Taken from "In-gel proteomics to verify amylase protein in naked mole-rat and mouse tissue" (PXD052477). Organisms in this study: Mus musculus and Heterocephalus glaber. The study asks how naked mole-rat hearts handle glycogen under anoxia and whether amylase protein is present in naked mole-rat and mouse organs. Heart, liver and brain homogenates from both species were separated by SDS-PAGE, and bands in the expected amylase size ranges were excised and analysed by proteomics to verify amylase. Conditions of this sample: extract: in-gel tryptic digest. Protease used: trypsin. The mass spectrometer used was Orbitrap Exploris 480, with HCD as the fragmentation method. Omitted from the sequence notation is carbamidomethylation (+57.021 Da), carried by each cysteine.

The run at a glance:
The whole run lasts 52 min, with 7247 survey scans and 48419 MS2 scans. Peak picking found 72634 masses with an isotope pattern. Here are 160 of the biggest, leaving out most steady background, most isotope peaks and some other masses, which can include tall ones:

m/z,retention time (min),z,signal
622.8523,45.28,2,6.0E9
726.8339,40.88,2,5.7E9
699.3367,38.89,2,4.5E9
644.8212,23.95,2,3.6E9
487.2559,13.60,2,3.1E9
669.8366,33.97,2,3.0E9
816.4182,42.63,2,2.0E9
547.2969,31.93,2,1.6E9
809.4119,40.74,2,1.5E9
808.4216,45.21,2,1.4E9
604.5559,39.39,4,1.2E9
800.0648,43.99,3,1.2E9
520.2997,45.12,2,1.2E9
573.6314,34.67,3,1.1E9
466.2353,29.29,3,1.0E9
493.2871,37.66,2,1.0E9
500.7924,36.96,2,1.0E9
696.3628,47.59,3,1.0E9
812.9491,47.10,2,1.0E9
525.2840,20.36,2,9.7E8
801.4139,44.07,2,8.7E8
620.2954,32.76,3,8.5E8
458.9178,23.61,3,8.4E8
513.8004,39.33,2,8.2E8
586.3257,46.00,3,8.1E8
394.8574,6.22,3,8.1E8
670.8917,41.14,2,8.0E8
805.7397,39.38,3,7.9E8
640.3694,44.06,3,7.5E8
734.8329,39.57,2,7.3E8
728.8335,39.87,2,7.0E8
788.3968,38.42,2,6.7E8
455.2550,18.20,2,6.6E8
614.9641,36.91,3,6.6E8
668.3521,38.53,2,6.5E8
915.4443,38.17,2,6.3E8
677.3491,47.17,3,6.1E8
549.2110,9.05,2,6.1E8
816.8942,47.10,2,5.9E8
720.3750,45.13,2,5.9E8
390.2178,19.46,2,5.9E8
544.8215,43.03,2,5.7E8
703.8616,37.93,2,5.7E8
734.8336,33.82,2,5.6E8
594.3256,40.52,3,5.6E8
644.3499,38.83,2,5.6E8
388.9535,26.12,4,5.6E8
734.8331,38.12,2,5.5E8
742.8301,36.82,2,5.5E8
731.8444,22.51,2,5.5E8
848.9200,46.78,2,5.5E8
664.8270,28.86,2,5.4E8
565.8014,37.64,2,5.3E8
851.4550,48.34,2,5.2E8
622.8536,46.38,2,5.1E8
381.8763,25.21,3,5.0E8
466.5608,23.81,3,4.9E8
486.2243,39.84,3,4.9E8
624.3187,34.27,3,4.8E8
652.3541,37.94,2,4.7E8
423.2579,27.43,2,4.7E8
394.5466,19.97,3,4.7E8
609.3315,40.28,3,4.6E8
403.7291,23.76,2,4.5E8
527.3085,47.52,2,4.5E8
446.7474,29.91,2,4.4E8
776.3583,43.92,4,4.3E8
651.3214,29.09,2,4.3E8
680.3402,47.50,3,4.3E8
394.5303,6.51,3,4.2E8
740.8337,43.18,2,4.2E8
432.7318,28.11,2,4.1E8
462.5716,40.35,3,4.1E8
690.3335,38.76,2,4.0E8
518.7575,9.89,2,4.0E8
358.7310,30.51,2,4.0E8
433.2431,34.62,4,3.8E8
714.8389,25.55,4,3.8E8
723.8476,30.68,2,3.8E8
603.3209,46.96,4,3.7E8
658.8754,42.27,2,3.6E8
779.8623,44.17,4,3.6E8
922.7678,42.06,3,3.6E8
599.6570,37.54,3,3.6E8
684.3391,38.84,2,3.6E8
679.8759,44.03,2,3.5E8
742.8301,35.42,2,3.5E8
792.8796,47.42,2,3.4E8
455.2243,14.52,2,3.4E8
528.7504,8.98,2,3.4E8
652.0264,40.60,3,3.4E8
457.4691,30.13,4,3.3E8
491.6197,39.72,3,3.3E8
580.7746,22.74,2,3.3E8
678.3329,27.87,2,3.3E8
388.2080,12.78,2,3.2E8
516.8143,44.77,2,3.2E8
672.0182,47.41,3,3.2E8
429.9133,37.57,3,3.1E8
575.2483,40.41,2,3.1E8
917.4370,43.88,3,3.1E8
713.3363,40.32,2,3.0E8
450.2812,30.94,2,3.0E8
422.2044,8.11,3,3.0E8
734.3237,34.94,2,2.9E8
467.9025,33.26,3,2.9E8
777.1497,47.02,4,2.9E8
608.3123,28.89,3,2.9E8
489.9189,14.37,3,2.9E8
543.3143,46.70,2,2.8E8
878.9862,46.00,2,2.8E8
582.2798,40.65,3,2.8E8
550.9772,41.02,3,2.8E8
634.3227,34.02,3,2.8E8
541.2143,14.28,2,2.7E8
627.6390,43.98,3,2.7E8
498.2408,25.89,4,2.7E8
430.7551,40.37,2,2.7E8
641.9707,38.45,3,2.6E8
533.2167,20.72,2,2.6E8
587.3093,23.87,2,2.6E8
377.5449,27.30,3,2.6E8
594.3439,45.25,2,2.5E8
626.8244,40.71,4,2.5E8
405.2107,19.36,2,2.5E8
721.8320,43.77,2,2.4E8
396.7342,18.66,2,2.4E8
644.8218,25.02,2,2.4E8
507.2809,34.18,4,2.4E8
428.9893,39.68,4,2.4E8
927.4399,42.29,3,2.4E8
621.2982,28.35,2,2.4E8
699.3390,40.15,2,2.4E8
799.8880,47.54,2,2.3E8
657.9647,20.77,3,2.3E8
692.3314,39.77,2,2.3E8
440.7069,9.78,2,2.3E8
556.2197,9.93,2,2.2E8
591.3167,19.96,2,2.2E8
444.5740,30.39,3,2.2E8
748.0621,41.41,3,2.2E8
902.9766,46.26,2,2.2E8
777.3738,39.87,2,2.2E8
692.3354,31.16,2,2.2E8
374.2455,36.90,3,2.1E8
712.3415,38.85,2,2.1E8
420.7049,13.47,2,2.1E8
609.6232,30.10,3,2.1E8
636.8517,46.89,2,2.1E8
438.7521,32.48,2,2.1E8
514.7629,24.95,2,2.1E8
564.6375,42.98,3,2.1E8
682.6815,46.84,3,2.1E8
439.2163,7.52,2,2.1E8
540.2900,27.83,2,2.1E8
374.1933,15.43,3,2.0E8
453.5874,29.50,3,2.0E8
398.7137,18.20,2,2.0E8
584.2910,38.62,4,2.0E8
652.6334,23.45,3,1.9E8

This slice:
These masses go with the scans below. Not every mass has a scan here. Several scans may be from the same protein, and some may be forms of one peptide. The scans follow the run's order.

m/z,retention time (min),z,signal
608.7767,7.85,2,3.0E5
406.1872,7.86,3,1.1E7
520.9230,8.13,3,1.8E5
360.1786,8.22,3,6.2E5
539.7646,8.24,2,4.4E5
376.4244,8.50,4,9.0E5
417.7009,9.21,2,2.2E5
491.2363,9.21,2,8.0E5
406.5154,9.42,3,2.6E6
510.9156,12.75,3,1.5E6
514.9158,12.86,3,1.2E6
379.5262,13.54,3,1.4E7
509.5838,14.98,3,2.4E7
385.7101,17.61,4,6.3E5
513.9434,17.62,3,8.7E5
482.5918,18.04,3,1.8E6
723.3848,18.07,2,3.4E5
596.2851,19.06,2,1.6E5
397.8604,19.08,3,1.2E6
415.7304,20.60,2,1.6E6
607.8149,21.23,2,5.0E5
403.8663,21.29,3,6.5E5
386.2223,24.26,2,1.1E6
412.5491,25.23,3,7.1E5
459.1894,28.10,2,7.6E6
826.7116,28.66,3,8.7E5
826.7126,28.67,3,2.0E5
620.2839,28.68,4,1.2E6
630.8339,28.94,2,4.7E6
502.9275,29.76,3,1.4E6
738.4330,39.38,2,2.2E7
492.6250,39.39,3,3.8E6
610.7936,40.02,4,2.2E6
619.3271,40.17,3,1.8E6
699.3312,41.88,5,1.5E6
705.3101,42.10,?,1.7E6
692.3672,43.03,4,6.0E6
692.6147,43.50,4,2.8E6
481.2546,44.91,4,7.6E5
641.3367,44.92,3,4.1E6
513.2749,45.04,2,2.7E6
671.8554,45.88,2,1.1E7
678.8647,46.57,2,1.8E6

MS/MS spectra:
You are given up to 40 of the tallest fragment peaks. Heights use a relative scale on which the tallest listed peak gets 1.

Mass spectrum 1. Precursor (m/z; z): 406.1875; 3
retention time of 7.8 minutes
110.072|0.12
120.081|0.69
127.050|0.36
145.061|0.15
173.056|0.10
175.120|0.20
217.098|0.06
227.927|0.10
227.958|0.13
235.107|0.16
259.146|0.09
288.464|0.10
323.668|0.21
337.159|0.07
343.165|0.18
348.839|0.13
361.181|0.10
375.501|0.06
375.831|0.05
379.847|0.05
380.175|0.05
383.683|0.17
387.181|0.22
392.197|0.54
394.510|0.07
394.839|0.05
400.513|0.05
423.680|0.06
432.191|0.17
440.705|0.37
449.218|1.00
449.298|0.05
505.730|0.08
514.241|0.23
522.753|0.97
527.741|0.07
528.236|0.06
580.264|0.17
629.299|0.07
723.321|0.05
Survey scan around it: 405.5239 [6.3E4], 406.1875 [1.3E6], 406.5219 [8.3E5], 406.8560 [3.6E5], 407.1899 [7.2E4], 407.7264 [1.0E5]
Assigned peaks: 175.120 y1+, 361.181 y3+, 259.146 y4++, 323.668 y5++, 392.197 y6++, 449.218 y7++, 522.753 y8++, 348.839 y8+++, 580.264 y9++, 387.181 y9+++, 173.056 b2+, 629.299 y5-NH3+, 383.683 y6-NH3++, 440.705 y7-NH3++, 514.241 y8-NH3++, 145.061 a2+, 400.513 prec-NH3+++, 110.072 immonium H, 120.081 immonium F
Top hit: GDFNHERGER
Conf.: 99%
Alternatives: none found

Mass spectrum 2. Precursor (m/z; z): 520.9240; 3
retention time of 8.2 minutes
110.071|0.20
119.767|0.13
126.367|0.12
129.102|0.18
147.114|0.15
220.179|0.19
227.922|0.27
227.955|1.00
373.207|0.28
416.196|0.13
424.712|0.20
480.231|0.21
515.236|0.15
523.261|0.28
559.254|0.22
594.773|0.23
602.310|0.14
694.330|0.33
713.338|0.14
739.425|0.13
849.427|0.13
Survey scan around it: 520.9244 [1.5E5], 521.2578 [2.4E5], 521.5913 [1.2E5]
Assigned peaks: 147.114 y1+, 373.207 y3+, 602.310 y6+, 523.261 b5+, 694.330 b7+, 416.196 b8++, 480.231 b9++, 559.254 b11++, 594.773 b12++, 129.102 y1-H2O+, 713.338 y7-NH3+, 849.427 y8-H2O+, 515.236 b10-NH3++, 110.071 immonium H
Top hit: RGPPDGNHQSAAPEK
Conf.: 99%
Alternatives: none found

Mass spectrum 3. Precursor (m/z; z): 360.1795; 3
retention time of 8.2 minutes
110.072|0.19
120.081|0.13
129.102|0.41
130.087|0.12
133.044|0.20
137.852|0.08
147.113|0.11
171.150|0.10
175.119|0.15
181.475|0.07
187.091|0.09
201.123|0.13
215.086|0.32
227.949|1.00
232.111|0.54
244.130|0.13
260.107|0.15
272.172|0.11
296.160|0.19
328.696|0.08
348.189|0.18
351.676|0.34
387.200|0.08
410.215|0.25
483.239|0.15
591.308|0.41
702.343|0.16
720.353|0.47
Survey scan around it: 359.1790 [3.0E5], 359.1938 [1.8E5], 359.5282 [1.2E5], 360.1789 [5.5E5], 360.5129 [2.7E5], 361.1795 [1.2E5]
Assigned peaks: 147.113 y1+, 348.189 y3+, 591.308 y5+, 296.160 y5++, 720.353 y6+, 410.215 y7++, 260.107 b2+, 129.102 y1-H2O+, 130.087 y1-NH3+, 702.343 y6-H2O+, 351.676 y6-H2O++, 133.044 a1+, 232.111 a2+, 244.130 int. DK
Top hit: CVVEDKNSK
Conf.: 99%
Alternatives: none found

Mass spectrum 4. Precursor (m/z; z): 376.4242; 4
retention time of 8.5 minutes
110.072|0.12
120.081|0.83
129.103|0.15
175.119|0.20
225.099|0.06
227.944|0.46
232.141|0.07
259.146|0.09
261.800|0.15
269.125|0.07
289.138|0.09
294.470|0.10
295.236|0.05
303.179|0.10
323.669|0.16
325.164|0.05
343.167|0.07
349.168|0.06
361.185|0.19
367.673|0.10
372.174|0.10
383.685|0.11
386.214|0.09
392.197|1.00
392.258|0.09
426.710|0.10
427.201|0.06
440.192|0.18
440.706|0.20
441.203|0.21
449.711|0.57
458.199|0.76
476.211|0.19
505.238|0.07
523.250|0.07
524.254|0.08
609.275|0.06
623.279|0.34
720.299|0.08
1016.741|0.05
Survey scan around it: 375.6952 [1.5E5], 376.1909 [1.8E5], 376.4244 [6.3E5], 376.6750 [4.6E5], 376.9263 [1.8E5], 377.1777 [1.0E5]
Relative to scan 1, the neutral mass is about 286.13 Da heavier. Shared peaks include scan 1's y1+, y3+, y4++, y5++ and y6++.
Assigned peaks: 175.119 y1+, 361.185 y3+, 259.146 y4++, 323.669 y5++, 392.197 y6++, 261.800 y6+++, 449.711 y7++, 523.250 y8++, 349.168 y8+++, 609.275 y10++, 458.199 b4+, 720.299 b6+, 383.685 y6-NH3++, 440.706 y7-H2O++, 441.203 y7-NH3++, 269.125 b2-NH3+, 325.164 b3-H2O+, 440.192 b4-H2O+, 372.174 prec-NH3++++, 110.072 immonium H, 120.081 immonium F
Top hit: ERGDFN(+0.98)HERGER
Conf.: 99%
Alternatives: none found

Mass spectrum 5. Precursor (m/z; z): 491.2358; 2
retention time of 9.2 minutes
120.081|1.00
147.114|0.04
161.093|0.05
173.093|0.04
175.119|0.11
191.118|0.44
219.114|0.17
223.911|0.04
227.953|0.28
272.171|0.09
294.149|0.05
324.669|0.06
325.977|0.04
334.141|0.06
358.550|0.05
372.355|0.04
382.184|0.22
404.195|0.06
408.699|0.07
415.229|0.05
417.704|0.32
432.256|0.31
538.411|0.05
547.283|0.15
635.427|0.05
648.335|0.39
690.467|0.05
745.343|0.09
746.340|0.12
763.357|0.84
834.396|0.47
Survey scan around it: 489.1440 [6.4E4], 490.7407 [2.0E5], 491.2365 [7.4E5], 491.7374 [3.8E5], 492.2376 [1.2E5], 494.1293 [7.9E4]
Assigned peaks: 175.119 y1+, 432.256 y3+, 547.283 y4+, 648.335 y5+, 324.669 y5++, 763.357 y6+, 382.184 y6++, 834.396 y7+, 417.704 y7++, 219.114 b2+, 334.141 b3+, 415.229 y3-NH3+, 745.343 y6-H2O+, 746.340 y6-NH3+, 408.699 y7-H2O++, 191.118 a2+, 120.081 immonium F
Top hit: FADTDKER
Conf.: 99%
Alternatives: none found

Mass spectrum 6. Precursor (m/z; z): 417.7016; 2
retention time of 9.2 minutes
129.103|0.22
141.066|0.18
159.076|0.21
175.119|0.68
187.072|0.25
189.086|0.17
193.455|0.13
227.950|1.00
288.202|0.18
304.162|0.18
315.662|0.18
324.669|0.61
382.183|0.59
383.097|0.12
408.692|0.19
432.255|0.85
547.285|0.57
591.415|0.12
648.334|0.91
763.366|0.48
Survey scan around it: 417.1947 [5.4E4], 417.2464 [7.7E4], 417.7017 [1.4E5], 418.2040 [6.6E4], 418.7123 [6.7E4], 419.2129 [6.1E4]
Compared with scan 5, the neutral mass is about 147.07 Da lighter. The two peak together, so the shorter may have broken off the longer in the ion source. Recurring here: that scan's y1+, y3+, y4+, y5+, y5++, y6+ and y6++. Moved by the same mass: that scan's b3+ to 187.072 (b2+ here).
Assigned peaks: 175.119 y1+, 304.162 y2+, 432.255 y3+, 547.285 y4+, 648.334 y5+, 324.669 y5++, 763.366 y6+, 382.183 y6++, 187.072 b2+, 315.662 y5-H2O++, 159.076 a2+, 408.692 prec-H2O++
Top hit: ADTDKER
Conf.: 99%
Alternatives: none found

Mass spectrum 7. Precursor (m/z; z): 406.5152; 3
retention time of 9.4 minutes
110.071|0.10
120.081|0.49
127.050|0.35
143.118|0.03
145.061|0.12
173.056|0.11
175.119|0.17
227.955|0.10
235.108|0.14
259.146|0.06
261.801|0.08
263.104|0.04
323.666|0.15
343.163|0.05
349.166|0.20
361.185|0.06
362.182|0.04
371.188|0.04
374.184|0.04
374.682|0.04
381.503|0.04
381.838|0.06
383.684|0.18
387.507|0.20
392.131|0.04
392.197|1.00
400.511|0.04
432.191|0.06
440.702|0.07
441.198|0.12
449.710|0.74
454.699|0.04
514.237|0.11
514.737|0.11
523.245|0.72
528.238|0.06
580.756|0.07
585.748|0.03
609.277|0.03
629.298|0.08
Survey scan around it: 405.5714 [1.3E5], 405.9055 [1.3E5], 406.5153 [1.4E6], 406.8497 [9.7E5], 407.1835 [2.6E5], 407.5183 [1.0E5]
Relative to scan 1, the neutral mass is about 0.98 Da heavier. Recurring here: that scan's b2+, y1+, y3+, y4++, y5++ and y6++. Moved by the same mass, divided by the ion's charge: that scan's y7++ to 449.710, y8++ to 523.245, y8+++ to 349.166, y9++ to 580.756, y9+++ to 387.507.
Assigned peaks: 175.119 y1+, 361.185 y3+, 259.146 y4++, 323.666 y5++, 392.197 y6++, 449.710 y7++, 523.245 y8++, 349.166 y8+++, 580.756 y9++, 387.507 y9+++, 173.056 b2+, 629.298 y5-NH3+, 383.684 y6-NH3++, 440.702 y7-H2O++, 441.198 y7-NH3++, 514.237 y8-H2O++, 514.737 y8-NH3++, 145.061 a2+, 400.511 prec-H2O+++, 235.108 int. DF-CO, 263.104 int. DF, 110.071 immonium H, 120.081 immonium F
Top hit: GDFN(+0.98)HERGER
Conf.: 99%
Alternatives: none found

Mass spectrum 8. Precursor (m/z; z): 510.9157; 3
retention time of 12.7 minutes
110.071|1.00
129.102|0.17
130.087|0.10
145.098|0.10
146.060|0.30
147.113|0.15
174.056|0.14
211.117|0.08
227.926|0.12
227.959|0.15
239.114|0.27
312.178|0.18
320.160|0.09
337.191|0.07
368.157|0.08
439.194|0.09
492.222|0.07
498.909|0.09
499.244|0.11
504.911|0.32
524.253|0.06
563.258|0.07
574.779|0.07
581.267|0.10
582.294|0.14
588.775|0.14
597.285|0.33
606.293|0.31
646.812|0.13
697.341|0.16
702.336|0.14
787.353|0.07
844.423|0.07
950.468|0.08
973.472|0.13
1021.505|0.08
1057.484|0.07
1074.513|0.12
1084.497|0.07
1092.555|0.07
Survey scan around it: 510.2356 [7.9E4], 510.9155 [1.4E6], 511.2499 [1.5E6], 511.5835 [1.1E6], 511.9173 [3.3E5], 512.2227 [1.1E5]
Assigned peaks: 147.113 y1+, 337.191 y2+, 950.468 y7+, 1021.505 y8+, 1092.555 y9+, 582.294 y10++, 646.812 y11++, 697.341 y12++, 239.114 b2+, 368.157 b3+, 439.194 b4+, 581.267 b6+, 129.102 y1-H2O+, 130.087 y1-NH3+, 320.160 y2-NH3+, 492.222 b5-H2O+, 563.258 b6-H2O+, 524.253 b10-H2O++, 588.775 b11-H2O++, 211.117 a2+, 504.911 prec-H2O+++, 110.071 immonium H
Top hit: HTEAAAAQREEW(+3.99)K
Conf.: 90%
Alternatives: none found

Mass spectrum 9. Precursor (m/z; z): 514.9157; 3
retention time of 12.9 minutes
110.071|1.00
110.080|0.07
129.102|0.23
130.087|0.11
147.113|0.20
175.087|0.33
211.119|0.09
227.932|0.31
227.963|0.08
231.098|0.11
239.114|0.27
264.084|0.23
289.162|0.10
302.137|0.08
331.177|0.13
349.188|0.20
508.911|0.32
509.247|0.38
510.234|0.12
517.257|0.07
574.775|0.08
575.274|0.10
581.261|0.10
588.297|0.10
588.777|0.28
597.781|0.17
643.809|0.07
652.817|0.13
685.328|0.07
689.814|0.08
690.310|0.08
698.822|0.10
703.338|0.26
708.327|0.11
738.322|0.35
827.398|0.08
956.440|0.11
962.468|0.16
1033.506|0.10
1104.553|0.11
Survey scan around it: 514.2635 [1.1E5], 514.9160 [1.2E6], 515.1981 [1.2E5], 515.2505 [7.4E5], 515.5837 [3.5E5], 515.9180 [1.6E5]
Compared with scan 8, this peptide measures about 12.00 Da heavier. Shared peaks include that scan's b2+, b6+ and y1+. Moved by the same mass, divided by the ion's charge: scan 8's y2+ to 349.188, y7+ to 962.468, y8+ to 1033.506, y9+ to 1104.553, y10++ to 588.297.
Assigned peaks: 147.113 y1+, 349.188 y2+, 962.468 y7+, 1033.506 y8+, 517.257 y8++, 1104.553 y9+, 588.297 y10++, 652.817 y11++, 703.338 y12++, 239.114 b2+, 510.234 b5+, 581.261 b6+, 597.781 b11++, 698.822 b12++, 129.102 y1-H2O+, 130.087 y1-NH3+, 331.177 y2-H2O+, 643.809 y11-H2O++, 588.777 b11-H2O++, 689.814 b12-H2O++, 690.310 b12-NH3++, 211.119 a2+, 508.911 prec-H2O+++, 509.247 prec-NH3+++, 231.098 int. TE, 302.137 int. TEA, 110.071 immonium H
Top hit: HTEAAAAQREEW(+15.99)K
Conf.: 90%
Alternatives: none found

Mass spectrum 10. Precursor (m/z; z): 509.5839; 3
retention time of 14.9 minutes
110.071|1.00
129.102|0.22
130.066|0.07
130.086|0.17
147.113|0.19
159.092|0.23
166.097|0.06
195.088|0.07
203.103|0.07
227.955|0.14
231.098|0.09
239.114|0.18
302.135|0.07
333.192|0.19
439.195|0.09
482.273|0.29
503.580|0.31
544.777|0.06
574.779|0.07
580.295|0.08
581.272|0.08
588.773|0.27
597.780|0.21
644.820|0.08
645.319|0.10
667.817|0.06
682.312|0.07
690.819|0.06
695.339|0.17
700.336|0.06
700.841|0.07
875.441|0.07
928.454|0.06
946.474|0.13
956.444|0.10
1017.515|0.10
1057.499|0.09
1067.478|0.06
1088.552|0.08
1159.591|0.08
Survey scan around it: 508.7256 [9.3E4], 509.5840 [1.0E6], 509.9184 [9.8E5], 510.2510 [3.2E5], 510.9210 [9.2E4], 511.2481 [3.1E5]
Relative to scan 8, this peptide measures about 4.00 Da lighter. The peaks in common include scan 8's b2+, b4+, b6+ and y1+. Shifted by that mass, divided by the ion's charge: that scan's y2+ to 333.192, y7+ to 946.474, y8+ to 1017.515, y9+ to 1088.552, y10++ to 580.295.
Assigned peaks: 147.113 y1+, 333.192 y2+, 875.441 y6+, 946.474 y7+, 1017.515 y8+, 1088.552 y9+, 544.777 y9++, 1159.591 y10+, 580.295 y10++, 644.820 y11++, 695.339 y12++, 239.114 b2+, 439.195 b4+, 581.272 b6+, 597.780 b11++, 690.819 b12++, 129.102 y1-H2O+, 130.086 y1-NH3+, 928.454 y7-H2O+, 588.773 b11-H2O++, 682.312 b12-NH3++, 503.580 prec-H2O+++, 203.103 int. TE-CO, 231.098 int. TE, 302.135 int. TEA, 110.071 immonium H, 159.092 immonium W, 645.319 y11++ isotope
Top hit: HTEAAAAQREEWK
Conf.: 99%
Alternatives: none found

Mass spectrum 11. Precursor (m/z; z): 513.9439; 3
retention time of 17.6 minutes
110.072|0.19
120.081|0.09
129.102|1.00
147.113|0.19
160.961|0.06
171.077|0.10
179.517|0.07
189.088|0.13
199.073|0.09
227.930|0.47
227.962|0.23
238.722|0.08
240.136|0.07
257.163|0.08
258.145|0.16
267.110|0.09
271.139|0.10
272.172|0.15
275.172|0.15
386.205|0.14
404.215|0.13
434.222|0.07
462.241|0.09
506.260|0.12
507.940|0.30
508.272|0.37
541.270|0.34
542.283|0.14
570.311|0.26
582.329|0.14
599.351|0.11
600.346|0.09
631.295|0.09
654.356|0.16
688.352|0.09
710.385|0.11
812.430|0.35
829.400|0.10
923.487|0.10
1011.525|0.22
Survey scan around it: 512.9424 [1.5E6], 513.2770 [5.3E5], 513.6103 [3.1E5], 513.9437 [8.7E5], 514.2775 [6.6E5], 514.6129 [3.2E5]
Assigned peaks: 147.113 y1+, 275.172 y2+, 404.215 y3+, 541.270 y4+, 271.139 y4++, 654.356 y5+, 812.430 y7+, 1011.525 y9+, 506.260 y9++, 570.311 y10++, 600.346 b6+, 129.102 y1-H2O+, 257.163 y2-H2O+, 258.145 y2-NH3+, 386.205 y3-H2O+, 462.241 y8-NH3++, 199.073 b2-H2O+, 582.329 b6-H2O+, 710.385 b7-H2O+, 688.352 b13-H2O++, 189.088 a2+, 507.940 prec-H2O+++, 508.272 prec-NH3+++, 267.110 int. HE, 110.072 immonium H
Top hit: ESALKAQSALHEQK
Conf.: 99%
Alternatives: none found

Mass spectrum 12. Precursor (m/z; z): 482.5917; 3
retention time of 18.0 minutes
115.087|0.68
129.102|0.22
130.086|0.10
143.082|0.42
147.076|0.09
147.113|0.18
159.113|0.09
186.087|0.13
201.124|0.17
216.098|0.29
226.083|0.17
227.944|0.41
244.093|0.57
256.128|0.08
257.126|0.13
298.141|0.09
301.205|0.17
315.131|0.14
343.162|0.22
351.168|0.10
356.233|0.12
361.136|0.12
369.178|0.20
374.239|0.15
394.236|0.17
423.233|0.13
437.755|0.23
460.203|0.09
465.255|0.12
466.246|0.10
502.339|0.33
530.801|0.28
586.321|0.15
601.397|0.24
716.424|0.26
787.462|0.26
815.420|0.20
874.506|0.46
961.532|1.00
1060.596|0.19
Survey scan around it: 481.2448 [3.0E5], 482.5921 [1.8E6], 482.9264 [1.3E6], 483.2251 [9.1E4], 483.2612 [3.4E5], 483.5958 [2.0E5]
Assigned peaks: 147.113 y1+, 374.239 y3+, 502.339 y4+, 601.397 y5+, 301.205 y5++, 716.424 y6+, 787.462 y7+, 394.236 y7++, 874.506 y8+, 437.755 y8++, 961.532 y9+, 1060.596 y10+, 530.801 y10++, 143.082 b2+, 257.126 b3+, 129.102 y1-H2O+, 130.086 y1-NH3+, 586.321 y11-H2O++, 115.087 a2+, 186.087 int. AN, 216.098 int. NE-CO, 226.083 int. NE-H2O, 244.093 int. NE, 315.131 int. ANE, 343.162 int. NEV, 361.136 int. SSAD
Top hit: AANEVSSADVKQVK
Conf.: 99%
Alternatives: none found

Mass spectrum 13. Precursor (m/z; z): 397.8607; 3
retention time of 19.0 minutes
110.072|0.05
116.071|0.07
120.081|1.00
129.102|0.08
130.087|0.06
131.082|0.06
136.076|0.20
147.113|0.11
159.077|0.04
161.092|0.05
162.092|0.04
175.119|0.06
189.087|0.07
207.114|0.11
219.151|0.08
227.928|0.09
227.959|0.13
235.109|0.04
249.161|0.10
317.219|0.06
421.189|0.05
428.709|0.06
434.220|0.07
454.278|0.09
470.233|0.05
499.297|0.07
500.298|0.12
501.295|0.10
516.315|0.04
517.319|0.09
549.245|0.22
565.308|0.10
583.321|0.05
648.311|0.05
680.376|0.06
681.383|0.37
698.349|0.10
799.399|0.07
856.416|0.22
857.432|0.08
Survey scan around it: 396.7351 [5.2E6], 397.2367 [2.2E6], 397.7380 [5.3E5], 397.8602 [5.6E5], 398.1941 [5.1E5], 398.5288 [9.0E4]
Assigned peaks: 147.113 y1+, 317.219 y3+, 454.278 y4+, 583.321 y5+, 698.349 y6+, 799.399 y7+, 856.416 y8+, 428.709 y8++, 235.109 b2+, 129.102 y1-H2O+, 130.087 y1-NH3+, 565.308 y5-H2O+, 470.233 y9-H2O++, 207.114 a2+, 131.082 int. TG-CO, 159.077 int. TG, 161.092 int. ST-CO, 189.087 int. ST, 110.072 immonium H, 120.081 immonium F
Top hit: FSTGTDEHGLK
Conf.: 99%
Alternatives: none found

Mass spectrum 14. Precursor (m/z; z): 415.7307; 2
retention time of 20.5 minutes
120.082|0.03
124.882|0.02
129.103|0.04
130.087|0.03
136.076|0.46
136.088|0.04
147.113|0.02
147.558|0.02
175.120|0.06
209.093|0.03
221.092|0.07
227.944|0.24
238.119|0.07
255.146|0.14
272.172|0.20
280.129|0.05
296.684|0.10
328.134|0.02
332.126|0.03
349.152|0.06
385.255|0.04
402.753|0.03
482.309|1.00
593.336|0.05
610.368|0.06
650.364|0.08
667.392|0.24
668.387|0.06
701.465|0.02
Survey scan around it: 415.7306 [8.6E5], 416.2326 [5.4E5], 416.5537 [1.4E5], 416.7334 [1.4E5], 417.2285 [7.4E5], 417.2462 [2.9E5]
Assigned peaks: 175.120 y1+, 272.172 y2+, 385.255 y3+, 482.309 y4+, 610.368 y5+, 667.392 y6+, 221.092 b2+, 349.152 b3+, 255.146 y2-NH3+, 593.336 y5-NH3+, 650.364 y6-NH3+, 332.126 b3-NH3+, 136.076 immonium Y
Top hit: YGQPIPR
Conf.: 99%
Alternatives: none found

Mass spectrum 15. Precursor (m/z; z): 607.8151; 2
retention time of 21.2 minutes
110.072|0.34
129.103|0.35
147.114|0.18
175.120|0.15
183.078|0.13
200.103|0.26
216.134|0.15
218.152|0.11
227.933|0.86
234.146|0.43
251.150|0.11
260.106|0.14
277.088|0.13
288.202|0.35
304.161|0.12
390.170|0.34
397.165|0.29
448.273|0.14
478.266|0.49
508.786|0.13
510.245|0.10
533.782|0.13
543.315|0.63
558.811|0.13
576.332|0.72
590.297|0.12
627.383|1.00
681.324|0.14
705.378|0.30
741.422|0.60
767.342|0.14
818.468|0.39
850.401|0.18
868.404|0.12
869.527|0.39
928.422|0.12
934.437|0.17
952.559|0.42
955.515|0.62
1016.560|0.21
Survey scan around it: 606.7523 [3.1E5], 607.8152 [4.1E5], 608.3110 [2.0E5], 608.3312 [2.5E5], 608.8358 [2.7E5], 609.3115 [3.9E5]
Assigned peaks: 147.114 y1+, 234.146 y2+, 448.273 y4+, 576.332 y5+, 705.378 y6+, 818.468 y7+, 955.515 y8+, 478.266 y8++, 260.106 b2+, 397.165 b3+, 510.245 b4+, 767.342 b6+, 868.404 b7+, 129.103 y1-H2O+, 216.134 y2-H2O+, 533.782 y9-NH3++, 850.401 b7-H2O+, 251.150 int. HL, 110.072 immonium H
Top hit: MQHLEQTLSK
Conf.: 99%
Alternatives: none found

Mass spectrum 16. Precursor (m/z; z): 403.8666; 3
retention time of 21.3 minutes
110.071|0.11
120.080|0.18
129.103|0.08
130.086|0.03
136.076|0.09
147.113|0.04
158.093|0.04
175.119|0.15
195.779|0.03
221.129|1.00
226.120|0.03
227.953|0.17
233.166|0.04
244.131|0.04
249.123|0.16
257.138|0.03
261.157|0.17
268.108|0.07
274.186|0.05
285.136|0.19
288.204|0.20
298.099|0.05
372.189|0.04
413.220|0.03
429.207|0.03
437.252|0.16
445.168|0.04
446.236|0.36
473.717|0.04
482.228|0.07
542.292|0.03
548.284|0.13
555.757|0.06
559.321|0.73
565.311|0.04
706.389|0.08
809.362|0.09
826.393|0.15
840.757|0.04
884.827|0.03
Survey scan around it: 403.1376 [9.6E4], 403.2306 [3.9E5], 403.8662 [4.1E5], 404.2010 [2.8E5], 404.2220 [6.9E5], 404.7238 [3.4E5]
Assigned peaks: 175.119 y1+, 274.186 y2+, 437.252 y3+, 565.311 y4+, 826.393 y6+, 482.228 y7++, 555.757 y8++, 158.093 y1-NH3+, 548.284 y4-NH3+, 809.362 y6-NH3+, 473.717 y7-NH3++, 445.168 int. FHC, 110.071 immonium H, 120.080 immonium F, 136.076 immonium Y
Top hit: VFHCTQYVR
Conf.: 99%
Alternatives: none found

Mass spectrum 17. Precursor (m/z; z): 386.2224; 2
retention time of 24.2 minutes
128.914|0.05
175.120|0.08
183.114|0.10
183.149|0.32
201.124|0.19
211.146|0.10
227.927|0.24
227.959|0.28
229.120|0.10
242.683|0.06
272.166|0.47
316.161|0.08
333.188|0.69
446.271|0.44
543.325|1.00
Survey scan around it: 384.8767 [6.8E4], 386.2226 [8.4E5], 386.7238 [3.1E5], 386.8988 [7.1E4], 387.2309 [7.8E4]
Assigned peaks: 175.120 y1+, 333.188 y3+, 446.271 y4+, 543.325 y5+, 272.166 y5++, 229.120 b2+, 316.161 y3-NH3+, 201.124 a2+, 183.149 int. PI-CO, 211.146 int. PI
Top hit: LDPITGR
Conf.: 65%
Alternatives: none found

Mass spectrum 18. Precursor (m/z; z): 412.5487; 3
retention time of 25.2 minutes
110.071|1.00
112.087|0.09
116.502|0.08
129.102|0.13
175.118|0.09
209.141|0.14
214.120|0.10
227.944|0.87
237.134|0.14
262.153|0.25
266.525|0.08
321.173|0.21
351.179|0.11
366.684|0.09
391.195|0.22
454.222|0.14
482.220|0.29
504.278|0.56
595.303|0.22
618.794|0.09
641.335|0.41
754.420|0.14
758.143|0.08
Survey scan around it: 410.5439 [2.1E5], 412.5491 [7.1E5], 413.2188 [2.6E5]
Assigned peaks: 175.118 y1+, 262.153 y2+, 391.195 y3+, 504.278 y4+, 641.335 y5+, 321.173 y5++, 754.420 y6+, 237.134 b2+, 351.179 b3+, 482.220 b4+, 595.303 b5+, 366.684 b6++, 209.141 a2+, 454.222 a4+, 214.120 int. VN, 110.071 immonium H, 112.087 immonium R-NH3
Top hit: HVNMLHIESR
Conf.: 99%
Alternatives: none found

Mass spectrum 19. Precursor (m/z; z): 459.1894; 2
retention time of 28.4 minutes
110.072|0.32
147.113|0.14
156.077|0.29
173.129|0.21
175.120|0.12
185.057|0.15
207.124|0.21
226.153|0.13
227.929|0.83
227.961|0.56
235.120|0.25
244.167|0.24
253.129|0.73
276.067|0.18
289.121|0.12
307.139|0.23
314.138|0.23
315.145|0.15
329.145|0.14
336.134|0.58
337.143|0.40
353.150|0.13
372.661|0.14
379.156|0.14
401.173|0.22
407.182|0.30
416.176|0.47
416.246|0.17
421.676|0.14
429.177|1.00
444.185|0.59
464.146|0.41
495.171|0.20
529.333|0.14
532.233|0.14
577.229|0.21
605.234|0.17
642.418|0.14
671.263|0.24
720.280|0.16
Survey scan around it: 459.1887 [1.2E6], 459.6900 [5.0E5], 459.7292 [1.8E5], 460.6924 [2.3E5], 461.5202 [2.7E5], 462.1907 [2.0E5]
Assigned peaks: no ion series assigned
Top hit: unknown

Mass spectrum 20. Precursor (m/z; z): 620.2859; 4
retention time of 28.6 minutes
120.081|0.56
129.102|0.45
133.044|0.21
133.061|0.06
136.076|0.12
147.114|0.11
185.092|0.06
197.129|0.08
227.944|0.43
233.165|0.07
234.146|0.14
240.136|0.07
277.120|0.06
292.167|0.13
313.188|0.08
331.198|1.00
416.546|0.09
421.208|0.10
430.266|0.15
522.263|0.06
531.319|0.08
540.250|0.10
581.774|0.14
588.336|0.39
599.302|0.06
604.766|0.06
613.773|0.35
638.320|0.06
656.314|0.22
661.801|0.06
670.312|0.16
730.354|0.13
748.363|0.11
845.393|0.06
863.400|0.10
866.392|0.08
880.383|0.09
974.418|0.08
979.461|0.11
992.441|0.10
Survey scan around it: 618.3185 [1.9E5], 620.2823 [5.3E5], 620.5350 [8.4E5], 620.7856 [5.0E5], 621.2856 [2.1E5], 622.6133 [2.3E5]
Assigned peaks: 147.114 y1+, 234.146 y2+, 331.198 y3+, 430.266 y4+, 531.319 y5+, 588.336 y6+, 748.363 y7+, 863.400 y8+, 992.441 y9+, 292.167 b2+, 421.208 b3+, 522.263 b4+, 540.250 b9++, 613.773 b10++, 670.312 b11++, 974.418 b16++, 129.102 y1-H2O+, 313.188 y3-H2O+, 730.354 y7-H2O+, 845.393 y8-H2O+, 604.766 b10-H2O++, 661.801 b11-NH3++, 185.092 int. PS, 197.129 int. VP, 277.120 int. FE, 120.081 immonium F, 133.044 immonium C(cam), 136.076 immonium Y
Top hit: YKETAQKDDM(+15.99)IFEDCGTVPSK
Conf.: 99%
Alternatives: none found

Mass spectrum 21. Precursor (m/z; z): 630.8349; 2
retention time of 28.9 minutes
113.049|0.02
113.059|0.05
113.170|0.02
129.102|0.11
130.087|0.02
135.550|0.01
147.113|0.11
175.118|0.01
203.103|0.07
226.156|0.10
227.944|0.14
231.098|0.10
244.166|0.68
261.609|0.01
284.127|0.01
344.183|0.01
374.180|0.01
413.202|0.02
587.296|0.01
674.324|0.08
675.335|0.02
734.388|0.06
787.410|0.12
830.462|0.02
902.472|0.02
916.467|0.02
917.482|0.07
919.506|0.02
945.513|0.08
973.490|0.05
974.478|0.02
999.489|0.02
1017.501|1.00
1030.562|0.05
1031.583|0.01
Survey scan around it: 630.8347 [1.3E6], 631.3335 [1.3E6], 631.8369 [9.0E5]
Assigned peaks: 147.113 y1+, 244.166 y2+, 830.462 y7+, 917.482 y8+, 1030.562 y9+, 231.098 b2+, 344.183 b3+, 734.388 b6+, 902.472 b8+, 1017.501 b9+, 129.102 y1-H2O+, 130.087 y1-NH3+, 226.156 y2-H2O+, 413.202 b4-H2O+, 999.489 b9-H2O+, 203.103 a2+
Top hit: TEISFRPADPK
Conf.: 99%
Alternatives: none found

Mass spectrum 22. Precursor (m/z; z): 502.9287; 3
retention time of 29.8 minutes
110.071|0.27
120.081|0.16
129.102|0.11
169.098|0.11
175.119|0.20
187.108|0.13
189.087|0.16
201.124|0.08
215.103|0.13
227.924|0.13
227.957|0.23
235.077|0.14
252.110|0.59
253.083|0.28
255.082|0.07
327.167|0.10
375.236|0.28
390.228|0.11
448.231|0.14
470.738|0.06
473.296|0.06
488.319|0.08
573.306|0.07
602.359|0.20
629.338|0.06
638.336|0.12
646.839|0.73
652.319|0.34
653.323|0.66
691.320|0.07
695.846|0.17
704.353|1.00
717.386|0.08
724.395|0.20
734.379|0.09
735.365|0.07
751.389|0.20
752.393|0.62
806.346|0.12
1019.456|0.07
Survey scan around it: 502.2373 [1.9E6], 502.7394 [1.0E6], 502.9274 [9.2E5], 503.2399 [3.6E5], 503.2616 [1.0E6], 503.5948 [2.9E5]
Assigned peaks: 175.119 y1+, 375.236 y3+, 488.319 y4+, 602.359 y5+, 717.386 y6+, 573.306 y10++, 646.839 y11++, 704.353 y12++, 215.103 b2+, 1019.456 b9+, 695.846 y12-NH3++, 187.108 a2+, 201.124 int. TV, 120.081 immonium F
Top hit: VDFNRGTDNITVR
Conf.: 99%
Alternatives: none found

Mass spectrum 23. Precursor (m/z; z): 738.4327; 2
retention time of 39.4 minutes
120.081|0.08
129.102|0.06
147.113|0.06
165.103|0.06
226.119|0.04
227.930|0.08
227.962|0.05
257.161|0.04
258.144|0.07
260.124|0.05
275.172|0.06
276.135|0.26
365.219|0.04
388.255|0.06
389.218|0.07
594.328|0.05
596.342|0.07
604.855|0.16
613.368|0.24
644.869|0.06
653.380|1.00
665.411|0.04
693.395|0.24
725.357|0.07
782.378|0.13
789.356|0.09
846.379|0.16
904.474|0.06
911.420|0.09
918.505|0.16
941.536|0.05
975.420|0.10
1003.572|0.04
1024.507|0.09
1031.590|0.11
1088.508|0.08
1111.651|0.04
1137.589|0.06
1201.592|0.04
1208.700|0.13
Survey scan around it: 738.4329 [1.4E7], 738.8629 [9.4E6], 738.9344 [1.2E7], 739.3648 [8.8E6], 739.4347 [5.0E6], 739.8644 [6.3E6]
Assigned peaks: 147.113 y1+, 275.172 y2+, 388.255 y3+, 613.368 y5+, 941.536 y8+, 1111.651 y10+, 1208.700 y11+, 604.855 y11++, 653.380 y12++, 365.219 b4+, 129.102 y1-H2O+, 257.161 y2-H2O+, 258.144 y2-NH3+, 596.342 y5-NH3+, 644.869 y12-NH3++, 226.119 int. PQ, 594.328 int. PPGLTQ
Top hit: VAPPGLTQVPQIQK
Conf.: 99%
Alternatives: none found
Likely co-fragmented peptide: FQILEGPPESM(+15.99)GR (2+, m/z 738.86): 276.135 b2+, 389.218 b3+, 789.356 y7+, 846.379 y8+, 975.420 y9+, 1088.508 y10+, 1201.592 y11+

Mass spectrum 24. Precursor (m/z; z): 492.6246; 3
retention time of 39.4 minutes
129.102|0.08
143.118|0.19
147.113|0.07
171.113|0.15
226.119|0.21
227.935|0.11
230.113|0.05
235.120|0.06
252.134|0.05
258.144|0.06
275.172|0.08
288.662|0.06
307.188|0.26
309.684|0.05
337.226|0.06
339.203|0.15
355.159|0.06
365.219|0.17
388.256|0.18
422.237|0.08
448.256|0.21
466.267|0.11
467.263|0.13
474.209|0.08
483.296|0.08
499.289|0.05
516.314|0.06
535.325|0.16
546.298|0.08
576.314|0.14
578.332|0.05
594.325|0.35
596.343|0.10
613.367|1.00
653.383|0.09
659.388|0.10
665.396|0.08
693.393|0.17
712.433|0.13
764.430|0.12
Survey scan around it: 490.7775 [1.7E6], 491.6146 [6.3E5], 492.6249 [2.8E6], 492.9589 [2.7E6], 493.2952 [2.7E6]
Same neutral mass as scan 23, at another charge and at about the same time. The peaks in common include scan 23's b4+, y1+, y2+, y3+, y5+ and y12++.
Assigned peaks: 147.113 y1+, 275.172 y2+, 388.256 y3+, 516.314 y4+, 613.367 y5+, 307.188 y5++, 712.433 y6+, 653.383 y12++, 171.113 b2+, 365.219 b4+, 422.237 b5+, 535.325 b6+, 764.430 b8+, 129.102 y1-H2O+, 258.144 y2-NH3+, 499.289 y4-NH3+, 596.343 y5-NH3+, 143.118 a2+, 337.226 a4+, 226.119 int. PQ, 230.113 int. TQ, 252.134 int. PPG, 339.203 int. PQI, 466.267 int. PPGLT, 467.263 int. PQIQ, 594.325 int. PPGLTQ
Top hit: VAPPGLTQVPQIQK
Conf.: 99%
Alternatives: none found

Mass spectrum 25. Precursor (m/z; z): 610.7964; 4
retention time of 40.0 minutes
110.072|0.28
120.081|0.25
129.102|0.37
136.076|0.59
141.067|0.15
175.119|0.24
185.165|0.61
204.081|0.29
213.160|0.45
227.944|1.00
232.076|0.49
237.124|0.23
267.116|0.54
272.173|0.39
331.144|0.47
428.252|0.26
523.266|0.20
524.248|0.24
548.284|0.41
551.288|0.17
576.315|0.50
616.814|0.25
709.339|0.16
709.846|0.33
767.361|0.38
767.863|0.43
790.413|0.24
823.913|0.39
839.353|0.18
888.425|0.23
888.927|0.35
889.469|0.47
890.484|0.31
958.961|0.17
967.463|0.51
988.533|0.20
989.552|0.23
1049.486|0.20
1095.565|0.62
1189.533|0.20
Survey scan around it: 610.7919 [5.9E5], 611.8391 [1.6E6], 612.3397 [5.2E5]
Assigned peaks: 175.119 y1+, 1095.565 y9+, 548.284 y9++, 616.814 y10++, 709.846 y12++, 767.361 y13++, 888.425 y15++, 967.463 y17++, 213.160 b2+, 185.165 a2+, 110.072 immonium H, 120.081 immonium F, 136.076 immonium Y, 767.863 y13++ isotope, 888.927 y15++ isotope
Top hit: VLMYGTELDADHPGFKDNVYR
Conf.: 99%
Alternatives: none found

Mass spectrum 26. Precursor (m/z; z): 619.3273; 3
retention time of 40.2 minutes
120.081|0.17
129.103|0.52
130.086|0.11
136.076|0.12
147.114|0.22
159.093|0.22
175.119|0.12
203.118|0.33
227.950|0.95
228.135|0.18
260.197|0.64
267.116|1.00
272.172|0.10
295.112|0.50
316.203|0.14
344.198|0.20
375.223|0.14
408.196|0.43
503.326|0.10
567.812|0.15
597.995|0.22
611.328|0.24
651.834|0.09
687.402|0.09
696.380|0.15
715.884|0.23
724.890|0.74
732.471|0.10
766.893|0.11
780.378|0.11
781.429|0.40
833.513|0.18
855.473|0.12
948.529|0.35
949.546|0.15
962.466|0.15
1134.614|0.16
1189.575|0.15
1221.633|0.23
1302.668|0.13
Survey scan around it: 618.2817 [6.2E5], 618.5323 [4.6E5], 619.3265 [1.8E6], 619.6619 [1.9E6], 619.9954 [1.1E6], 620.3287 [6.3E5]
Assigned peaks: 147.114 y1+, 260.197 y2+, 375.223 y3+, 503.326 y4+, 732.471 y6+, 833.513 y7+, 948.529 y8+, 1134.614 y9+, 567.812 y9++, 1221.633 y10+, 611.328 y10++, 696.380 y12++, 724.890 y13++, 781.429 y14++, 295.112 b2+, 408.196 b3+, 129.103 y1-H2O+, 130.086 y1-NH3+, 715.884 y13-H2O++, 344.198 b3-CH4SO+, 267.116 a2+, 597.995 prec-CH4SO+++, 228.135 int. IGG, 120.081 immonium F, 159.093 immonium W
Top hit: M(+15.99)FIGGLSWDTTKKDLK
Conf.: 99%
Alternatives: none found

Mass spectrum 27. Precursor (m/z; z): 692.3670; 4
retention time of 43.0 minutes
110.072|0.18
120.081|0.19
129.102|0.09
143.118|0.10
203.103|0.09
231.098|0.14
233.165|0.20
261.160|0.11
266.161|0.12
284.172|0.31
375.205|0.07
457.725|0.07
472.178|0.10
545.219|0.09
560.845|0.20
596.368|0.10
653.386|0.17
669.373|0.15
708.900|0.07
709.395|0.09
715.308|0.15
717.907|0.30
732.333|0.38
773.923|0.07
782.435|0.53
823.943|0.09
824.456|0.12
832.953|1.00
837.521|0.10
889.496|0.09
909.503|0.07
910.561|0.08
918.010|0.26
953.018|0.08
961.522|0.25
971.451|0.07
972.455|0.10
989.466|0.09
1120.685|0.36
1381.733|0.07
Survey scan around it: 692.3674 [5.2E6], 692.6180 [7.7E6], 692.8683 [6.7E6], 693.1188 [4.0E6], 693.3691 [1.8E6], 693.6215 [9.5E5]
Assigned peaks: 284.172 y2+, 669.373 y6+, 1120.685 y10+, 560.845 y10++, 596.368 y11++, 653.386 y12++, 717.907 y13++, 782.435 y14++, 832.953 y15++, 889.496 y16++, 918.010 y17++, 961.522 y18++, 261.160 b2+, 375.205 b3+, 732.333 b7+, 989.466 b10+, 129.102 y1-H2O+, 266.161 y2-H2O+, 708.900 y13-H2O++, 709.395 y13-NH3++, 773.923 y14-NH3++, 823.943 y15-H2O++, 909.503 y17-NH3++, 953.018 y18-NH3++, 715.308 b7-NH3+, 971.451 b10-H2O+, 972.455 b10-NH3+, 233.165 a2+, 203.103 int. TE-CO, 231.098 int. TE, 110.072 immonium H, 120.081 immonium F
Top hit: IFNNGADLSGITEENAPLKLSQAVHK
Conf.: 99%
Alternatives: none found

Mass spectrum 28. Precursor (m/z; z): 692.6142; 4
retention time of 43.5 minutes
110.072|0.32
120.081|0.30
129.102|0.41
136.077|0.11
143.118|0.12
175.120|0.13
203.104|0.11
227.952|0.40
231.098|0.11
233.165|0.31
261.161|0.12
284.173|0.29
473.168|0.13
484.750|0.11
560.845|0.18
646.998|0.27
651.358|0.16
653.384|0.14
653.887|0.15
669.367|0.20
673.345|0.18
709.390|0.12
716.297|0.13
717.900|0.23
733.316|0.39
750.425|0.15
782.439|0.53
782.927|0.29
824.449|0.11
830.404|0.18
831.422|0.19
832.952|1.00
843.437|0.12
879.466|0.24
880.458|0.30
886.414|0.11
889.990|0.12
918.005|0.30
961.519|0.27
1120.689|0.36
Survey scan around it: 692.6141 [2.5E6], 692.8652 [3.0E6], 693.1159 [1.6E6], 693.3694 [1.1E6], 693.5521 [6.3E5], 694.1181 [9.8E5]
Against scan 27, this peptide measures about 0.99 Da heavier. Recurring here: that scan's y6+, y10+, y10++, y12++, y13++, y15++, y17++ and y18++. Moved by the same mass: that scan's b7+ to 733.316.
Assigned peaks: 284.173 y2+, 669.367 y6+, 1120.689 y10+, 560.845 y10++, 653.384 y12++, 717.900 y13++, 832.952 y15++, 918.005 y17++, 961.519 y18++, 261.161 b2+, 733.316 b7+, 129.102 y1-H2O+, 651.358 y6-H2O+, 709.390 y13-NH3++, 716.297 b7-NH3+, 233.165 a2+, 203.104 int. TE-CO, 231.098 int. TE, 110.072 immonium H, 120.081 immonium F, 653.887 y12++ isotope
Top hit: IFNN(+0.98)GADLSGITEENAPLKLSQAVHK
Conf.: 70%
Alternatives: IFN(+0.98)NGADLSGITEENAPLKLSQAVHK, 15%
The site of the modification is ambiguous.

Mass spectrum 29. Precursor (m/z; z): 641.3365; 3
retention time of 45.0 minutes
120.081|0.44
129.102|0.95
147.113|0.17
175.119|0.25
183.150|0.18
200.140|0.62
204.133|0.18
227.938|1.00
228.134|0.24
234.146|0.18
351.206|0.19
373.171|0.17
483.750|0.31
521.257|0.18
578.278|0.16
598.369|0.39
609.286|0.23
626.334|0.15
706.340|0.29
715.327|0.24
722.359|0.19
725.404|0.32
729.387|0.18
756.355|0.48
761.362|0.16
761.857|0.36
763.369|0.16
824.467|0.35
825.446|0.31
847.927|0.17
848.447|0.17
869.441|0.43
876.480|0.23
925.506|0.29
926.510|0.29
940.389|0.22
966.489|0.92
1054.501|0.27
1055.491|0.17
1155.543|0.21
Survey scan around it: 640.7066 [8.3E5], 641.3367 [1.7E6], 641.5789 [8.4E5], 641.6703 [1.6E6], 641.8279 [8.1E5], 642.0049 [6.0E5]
Assigned peaks: 147.113 y1+, 204.133 y2+, 351.206 y3+, 609.286 y5+, 756.355 y6+, 869.441 y7+, 966.489 y8+, 483.750 y8++, 847.927 y14++, 228.134 b2+, 715.327 b6+, 129.102 y1-H2O+, 200.140 a2+, 373.171 int. DEK, 763.369 int. PLFEEF, 120.081 immonium F
Top hit: NLDEKDLKPLFEEFGK
Conf.: 99%
Alternatives: none found

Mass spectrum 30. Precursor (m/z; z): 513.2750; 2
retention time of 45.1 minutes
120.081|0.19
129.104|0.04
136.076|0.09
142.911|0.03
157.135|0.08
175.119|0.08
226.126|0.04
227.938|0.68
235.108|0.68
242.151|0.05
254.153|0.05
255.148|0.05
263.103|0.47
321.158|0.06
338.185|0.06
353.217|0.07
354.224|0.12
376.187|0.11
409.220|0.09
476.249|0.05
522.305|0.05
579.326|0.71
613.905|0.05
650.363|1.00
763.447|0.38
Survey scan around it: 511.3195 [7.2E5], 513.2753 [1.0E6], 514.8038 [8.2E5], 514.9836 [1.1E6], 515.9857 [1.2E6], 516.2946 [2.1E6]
Assigned peaks: 175.119 y1+, 338.185 y2+, 409.220 y3+, 522.305 y4+, 579.326 y5+, 650.363 y6+, 763.447 y7+, 263.103 b2+, 376.187 b3+, 321.158 y2-NH3+, 235.108 a2+, 242.151 int. LAG, 120.081 immonium F, 136.076 immonium Y
Top hit: DFLAGLAYR
Conf.: 99%
Alternatives: none found

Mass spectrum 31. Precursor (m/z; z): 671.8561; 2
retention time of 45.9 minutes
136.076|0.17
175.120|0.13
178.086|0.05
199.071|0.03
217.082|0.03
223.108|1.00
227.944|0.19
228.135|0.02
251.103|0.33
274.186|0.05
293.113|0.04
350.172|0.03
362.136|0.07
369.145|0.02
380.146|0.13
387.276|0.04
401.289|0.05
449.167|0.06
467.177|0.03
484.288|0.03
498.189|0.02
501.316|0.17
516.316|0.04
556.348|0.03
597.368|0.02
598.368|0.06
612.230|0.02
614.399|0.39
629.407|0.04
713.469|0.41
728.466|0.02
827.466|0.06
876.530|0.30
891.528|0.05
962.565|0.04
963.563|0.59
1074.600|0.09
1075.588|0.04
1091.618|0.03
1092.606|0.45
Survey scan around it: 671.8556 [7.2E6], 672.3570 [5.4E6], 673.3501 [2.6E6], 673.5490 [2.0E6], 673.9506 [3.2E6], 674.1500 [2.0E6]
Assigned peaks: 175.120 y1+, 274.186 y2+, 387.276 y3+, 501.316 y4+, 614.399 y5+, 713.469 y6+, 876.530 y7+, 963.563 y8+, 1092.606 y9+, 251.103 b2+, 380.146 b3+, 467.177 b4+, 484.288 y4-NH3+, 597.368 y5-NH3+, 1074.600 y9-H2O+, 1075.588 y9-NH3+, 362.136 b3-H2O+, 449.167 b4-H2O+, 612.230 b5-H2O+, 223.108 a2+, 199.071 int. ES-H2O, 217.082 int. ES, 228.135 int. LN, 293.113 int. YE, 350.172 int. SYV, 136.076 immonium Y
Top hit: SYESYVLNIVR
Conf.: 99%
Alternatives: none found

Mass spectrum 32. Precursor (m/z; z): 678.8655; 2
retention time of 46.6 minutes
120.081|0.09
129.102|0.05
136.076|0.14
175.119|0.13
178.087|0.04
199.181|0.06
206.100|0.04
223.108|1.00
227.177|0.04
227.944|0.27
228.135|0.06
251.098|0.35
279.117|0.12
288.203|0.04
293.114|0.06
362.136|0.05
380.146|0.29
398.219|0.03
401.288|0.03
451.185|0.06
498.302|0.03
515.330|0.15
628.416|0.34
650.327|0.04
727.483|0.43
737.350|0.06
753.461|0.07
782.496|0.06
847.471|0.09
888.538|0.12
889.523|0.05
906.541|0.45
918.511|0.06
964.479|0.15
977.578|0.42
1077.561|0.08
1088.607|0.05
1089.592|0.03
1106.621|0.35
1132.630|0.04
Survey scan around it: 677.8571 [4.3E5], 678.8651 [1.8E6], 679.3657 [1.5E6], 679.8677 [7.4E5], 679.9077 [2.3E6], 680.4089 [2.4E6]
Assigned peaks: 288.203 y2+, 401.288 y3+, 515.330 y4+, 628.416 y5+, 727.483 y6+, 977.578 y8+, 1106.621 y9+, 380.146 b3+, 498.302 y4-NH3+, 1088.607 y9-H2O+, 1089.592 y9-NH3+, 362.136 b3-H2O+, 223.108 a2+, 228.135 int. LN, 293.114 int. YE, 136.076 immonium Y
Top hit: SYESYVLNIVR(+14.02)
Conf.: 30%
Alternatives: none found

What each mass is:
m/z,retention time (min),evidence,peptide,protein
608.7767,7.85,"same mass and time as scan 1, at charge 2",GDFNHERGER,Sodium/potassium-transporting ATPase subunit beta (G5CB51)
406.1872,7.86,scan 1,GDFNHERGER,Sodium/potassium-transporting ATPase subunit beta (G5CB51)
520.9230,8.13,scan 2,RGPPDGNHQSAAPEK,Plekho1
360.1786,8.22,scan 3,CVVEDKNSK,Lsamp
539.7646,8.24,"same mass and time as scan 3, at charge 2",CVVEDKNSK,Lsamp
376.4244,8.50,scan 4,ERGDFN(+0.98)HERGER,Sodium/potassium-transporting ATPase subunit beta (G5CB51)
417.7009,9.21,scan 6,ADTDKER,Celf4
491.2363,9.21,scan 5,FADTDKER,Celf4
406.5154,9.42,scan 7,GDFN(+0.98)HERGER,Sodium/potassium-transporting ATPase subunit beta (G5CB51)
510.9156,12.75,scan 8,HTEAAAAQREEW(+3.99)K,Hnrnpd
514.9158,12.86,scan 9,HTEAAAAQREEW(+15.99)K,Hnrnpd
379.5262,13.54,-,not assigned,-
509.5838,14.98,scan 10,HTEAAAAQREEWK,Hnrnpd
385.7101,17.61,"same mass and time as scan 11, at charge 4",ESALKAQSALHEQK,Celf4
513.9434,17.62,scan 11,ESALKAQSALHEQK,Celf4
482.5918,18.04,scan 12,AANEVSSADVKQVK,Lsamp
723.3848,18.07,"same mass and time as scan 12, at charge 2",AANEVSSADVKQVK,Lsamp
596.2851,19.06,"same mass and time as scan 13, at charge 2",FSTGTDEHGLK,Mars2
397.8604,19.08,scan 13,FSTGTDEHGLK,Mars2
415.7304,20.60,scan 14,YGQPIPR,Tph2
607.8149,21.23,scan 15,MQHLEQTLSK,Serpina1a (or a close relative)
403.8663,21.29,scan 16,VFHCTQYVR,Tph2 (or a close relative)
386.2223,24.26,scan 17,LDPITGR (uncertain),"Hnrnpd, if the peptide is right"
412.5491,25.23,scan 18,HVNMLHIESR,Tph2
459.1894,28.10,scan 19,not assigned,-
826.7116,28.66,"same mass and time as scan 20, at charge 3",YKETAQKDDM(+15.99)IFEDCGTVPSK,Sodium/potassium-transporting ATPase subunit beta (G5CB51)
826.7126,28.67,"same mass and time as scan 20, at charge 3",YKETAQKDDM(+15.99)IFEDCGTVPSK,Sodium/potassium-transporting ATPase subunit beta (G5CB51)
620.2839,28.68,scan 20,YKETAQKDDM(+15.99)IFEDCGTVPSK,Sodium/potassium-transporting ATPase subunit beta (G5CB51)
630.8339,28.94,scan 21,TEISFRPADPK,Sodium/potassium-transporting ATPase subunit beta (G5CB51)
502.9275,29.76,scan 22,VDFNRGTDNITVR,Lsamp
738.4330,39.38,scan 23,VAPPGLTQVPQIQK,Sodium/potassium-transporting ATPase subunit beta (G5CB51)
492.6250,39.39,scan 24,VAPPGLTQVPQIQK,Sodium/potassium-transporting ATPase subunit beta (G5CB51)
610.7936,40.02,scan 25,VLMYGTELDADHPGFKDNVYR,Tph2
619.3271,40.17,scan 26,M(+15.99)FIGGLSWDTTKKDLK,Hnrnpd
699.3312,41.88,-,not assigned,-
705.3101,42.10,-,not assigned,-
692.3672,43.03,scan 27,IFNNGADLSGITEENAPLKLSQAVHK,Serpina1a (or a close relative)
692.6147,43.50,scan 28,IFNN(+0.98)GADLSGITEENAPLKLSQAVHK (site uncertain),Serpina1a (or a close relative)
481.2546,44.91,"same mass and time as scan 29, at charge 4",NLDEKDLKPLFEEFGK,Celf4
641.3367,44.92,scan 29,NLDEKDLKPLFEEFGK,Celf4
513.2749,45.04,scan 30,DFLAGLAYR,Tph2
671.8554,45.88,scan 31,SYESYVLNIVR,Sodium/potassium-transporting ATPase subunit beta (G5CB51)
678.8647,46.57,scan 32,SYESYVLNIVR(+14.02) (only a guess),"Sodium/potassium-transporting ATPase subunit beta (G5CB51), if the peptide is right"

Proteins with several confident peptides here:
- Scans 1, 4, 7, 20, 21, 23, 24 and 31: 6 peptides of Sodium/potassium-transporting ATPase subunit beta (GW7_09541, G5CB51, Heterocephalus glaber). These scans cover residues 72-107, 112-132 and 135-146 of its 309 residues. Scan 32 may belong here too.
- Scans 3, 12 and 22: 3 peptides of Limbic system-associated membrane protein (Lsamp, Q8BLK3, Mus musculus). These scans cover residues 32-44, 53-61 and 199-212 of its 341 residues.
- Scans 5, 6, 11 and 29: 4 peptides of CUGBP Elav-like family member 4 (Celf4, Q7TSY6, Mus musculus). These scans cover residues 64-79, 106-119 and 229-236 of its 486 residues.
- Scans 8, 9, 10 and 26: 2 peptides of Heterogeneous nuclear ribonucleoprotein D0 (Hnrnpd, Q60668, Mus musculus). These scans cover residues 86-114 of its 355 residues. Scan 17 may belong here too.
- Scans 14, 16, 18, 25 and 30: 5 peptides of Tryptophan 5-hydroxylase 2 (Tph2, Q8CGV2, Mus musculus). These scans cover residues 86-95, 166-186, 201-207 and 284-301 of its 488 residues. 1 of the peptides could also come from a close relative.
- Scans 15, 27 and 28: 2 peptides of Alpha-1-antitrypsin 1-1 (Serpina1a, P07758, Mus musculus). These scans cover residues 278-287 and 329-354 of its 413 residues. Each could also come from a close relative.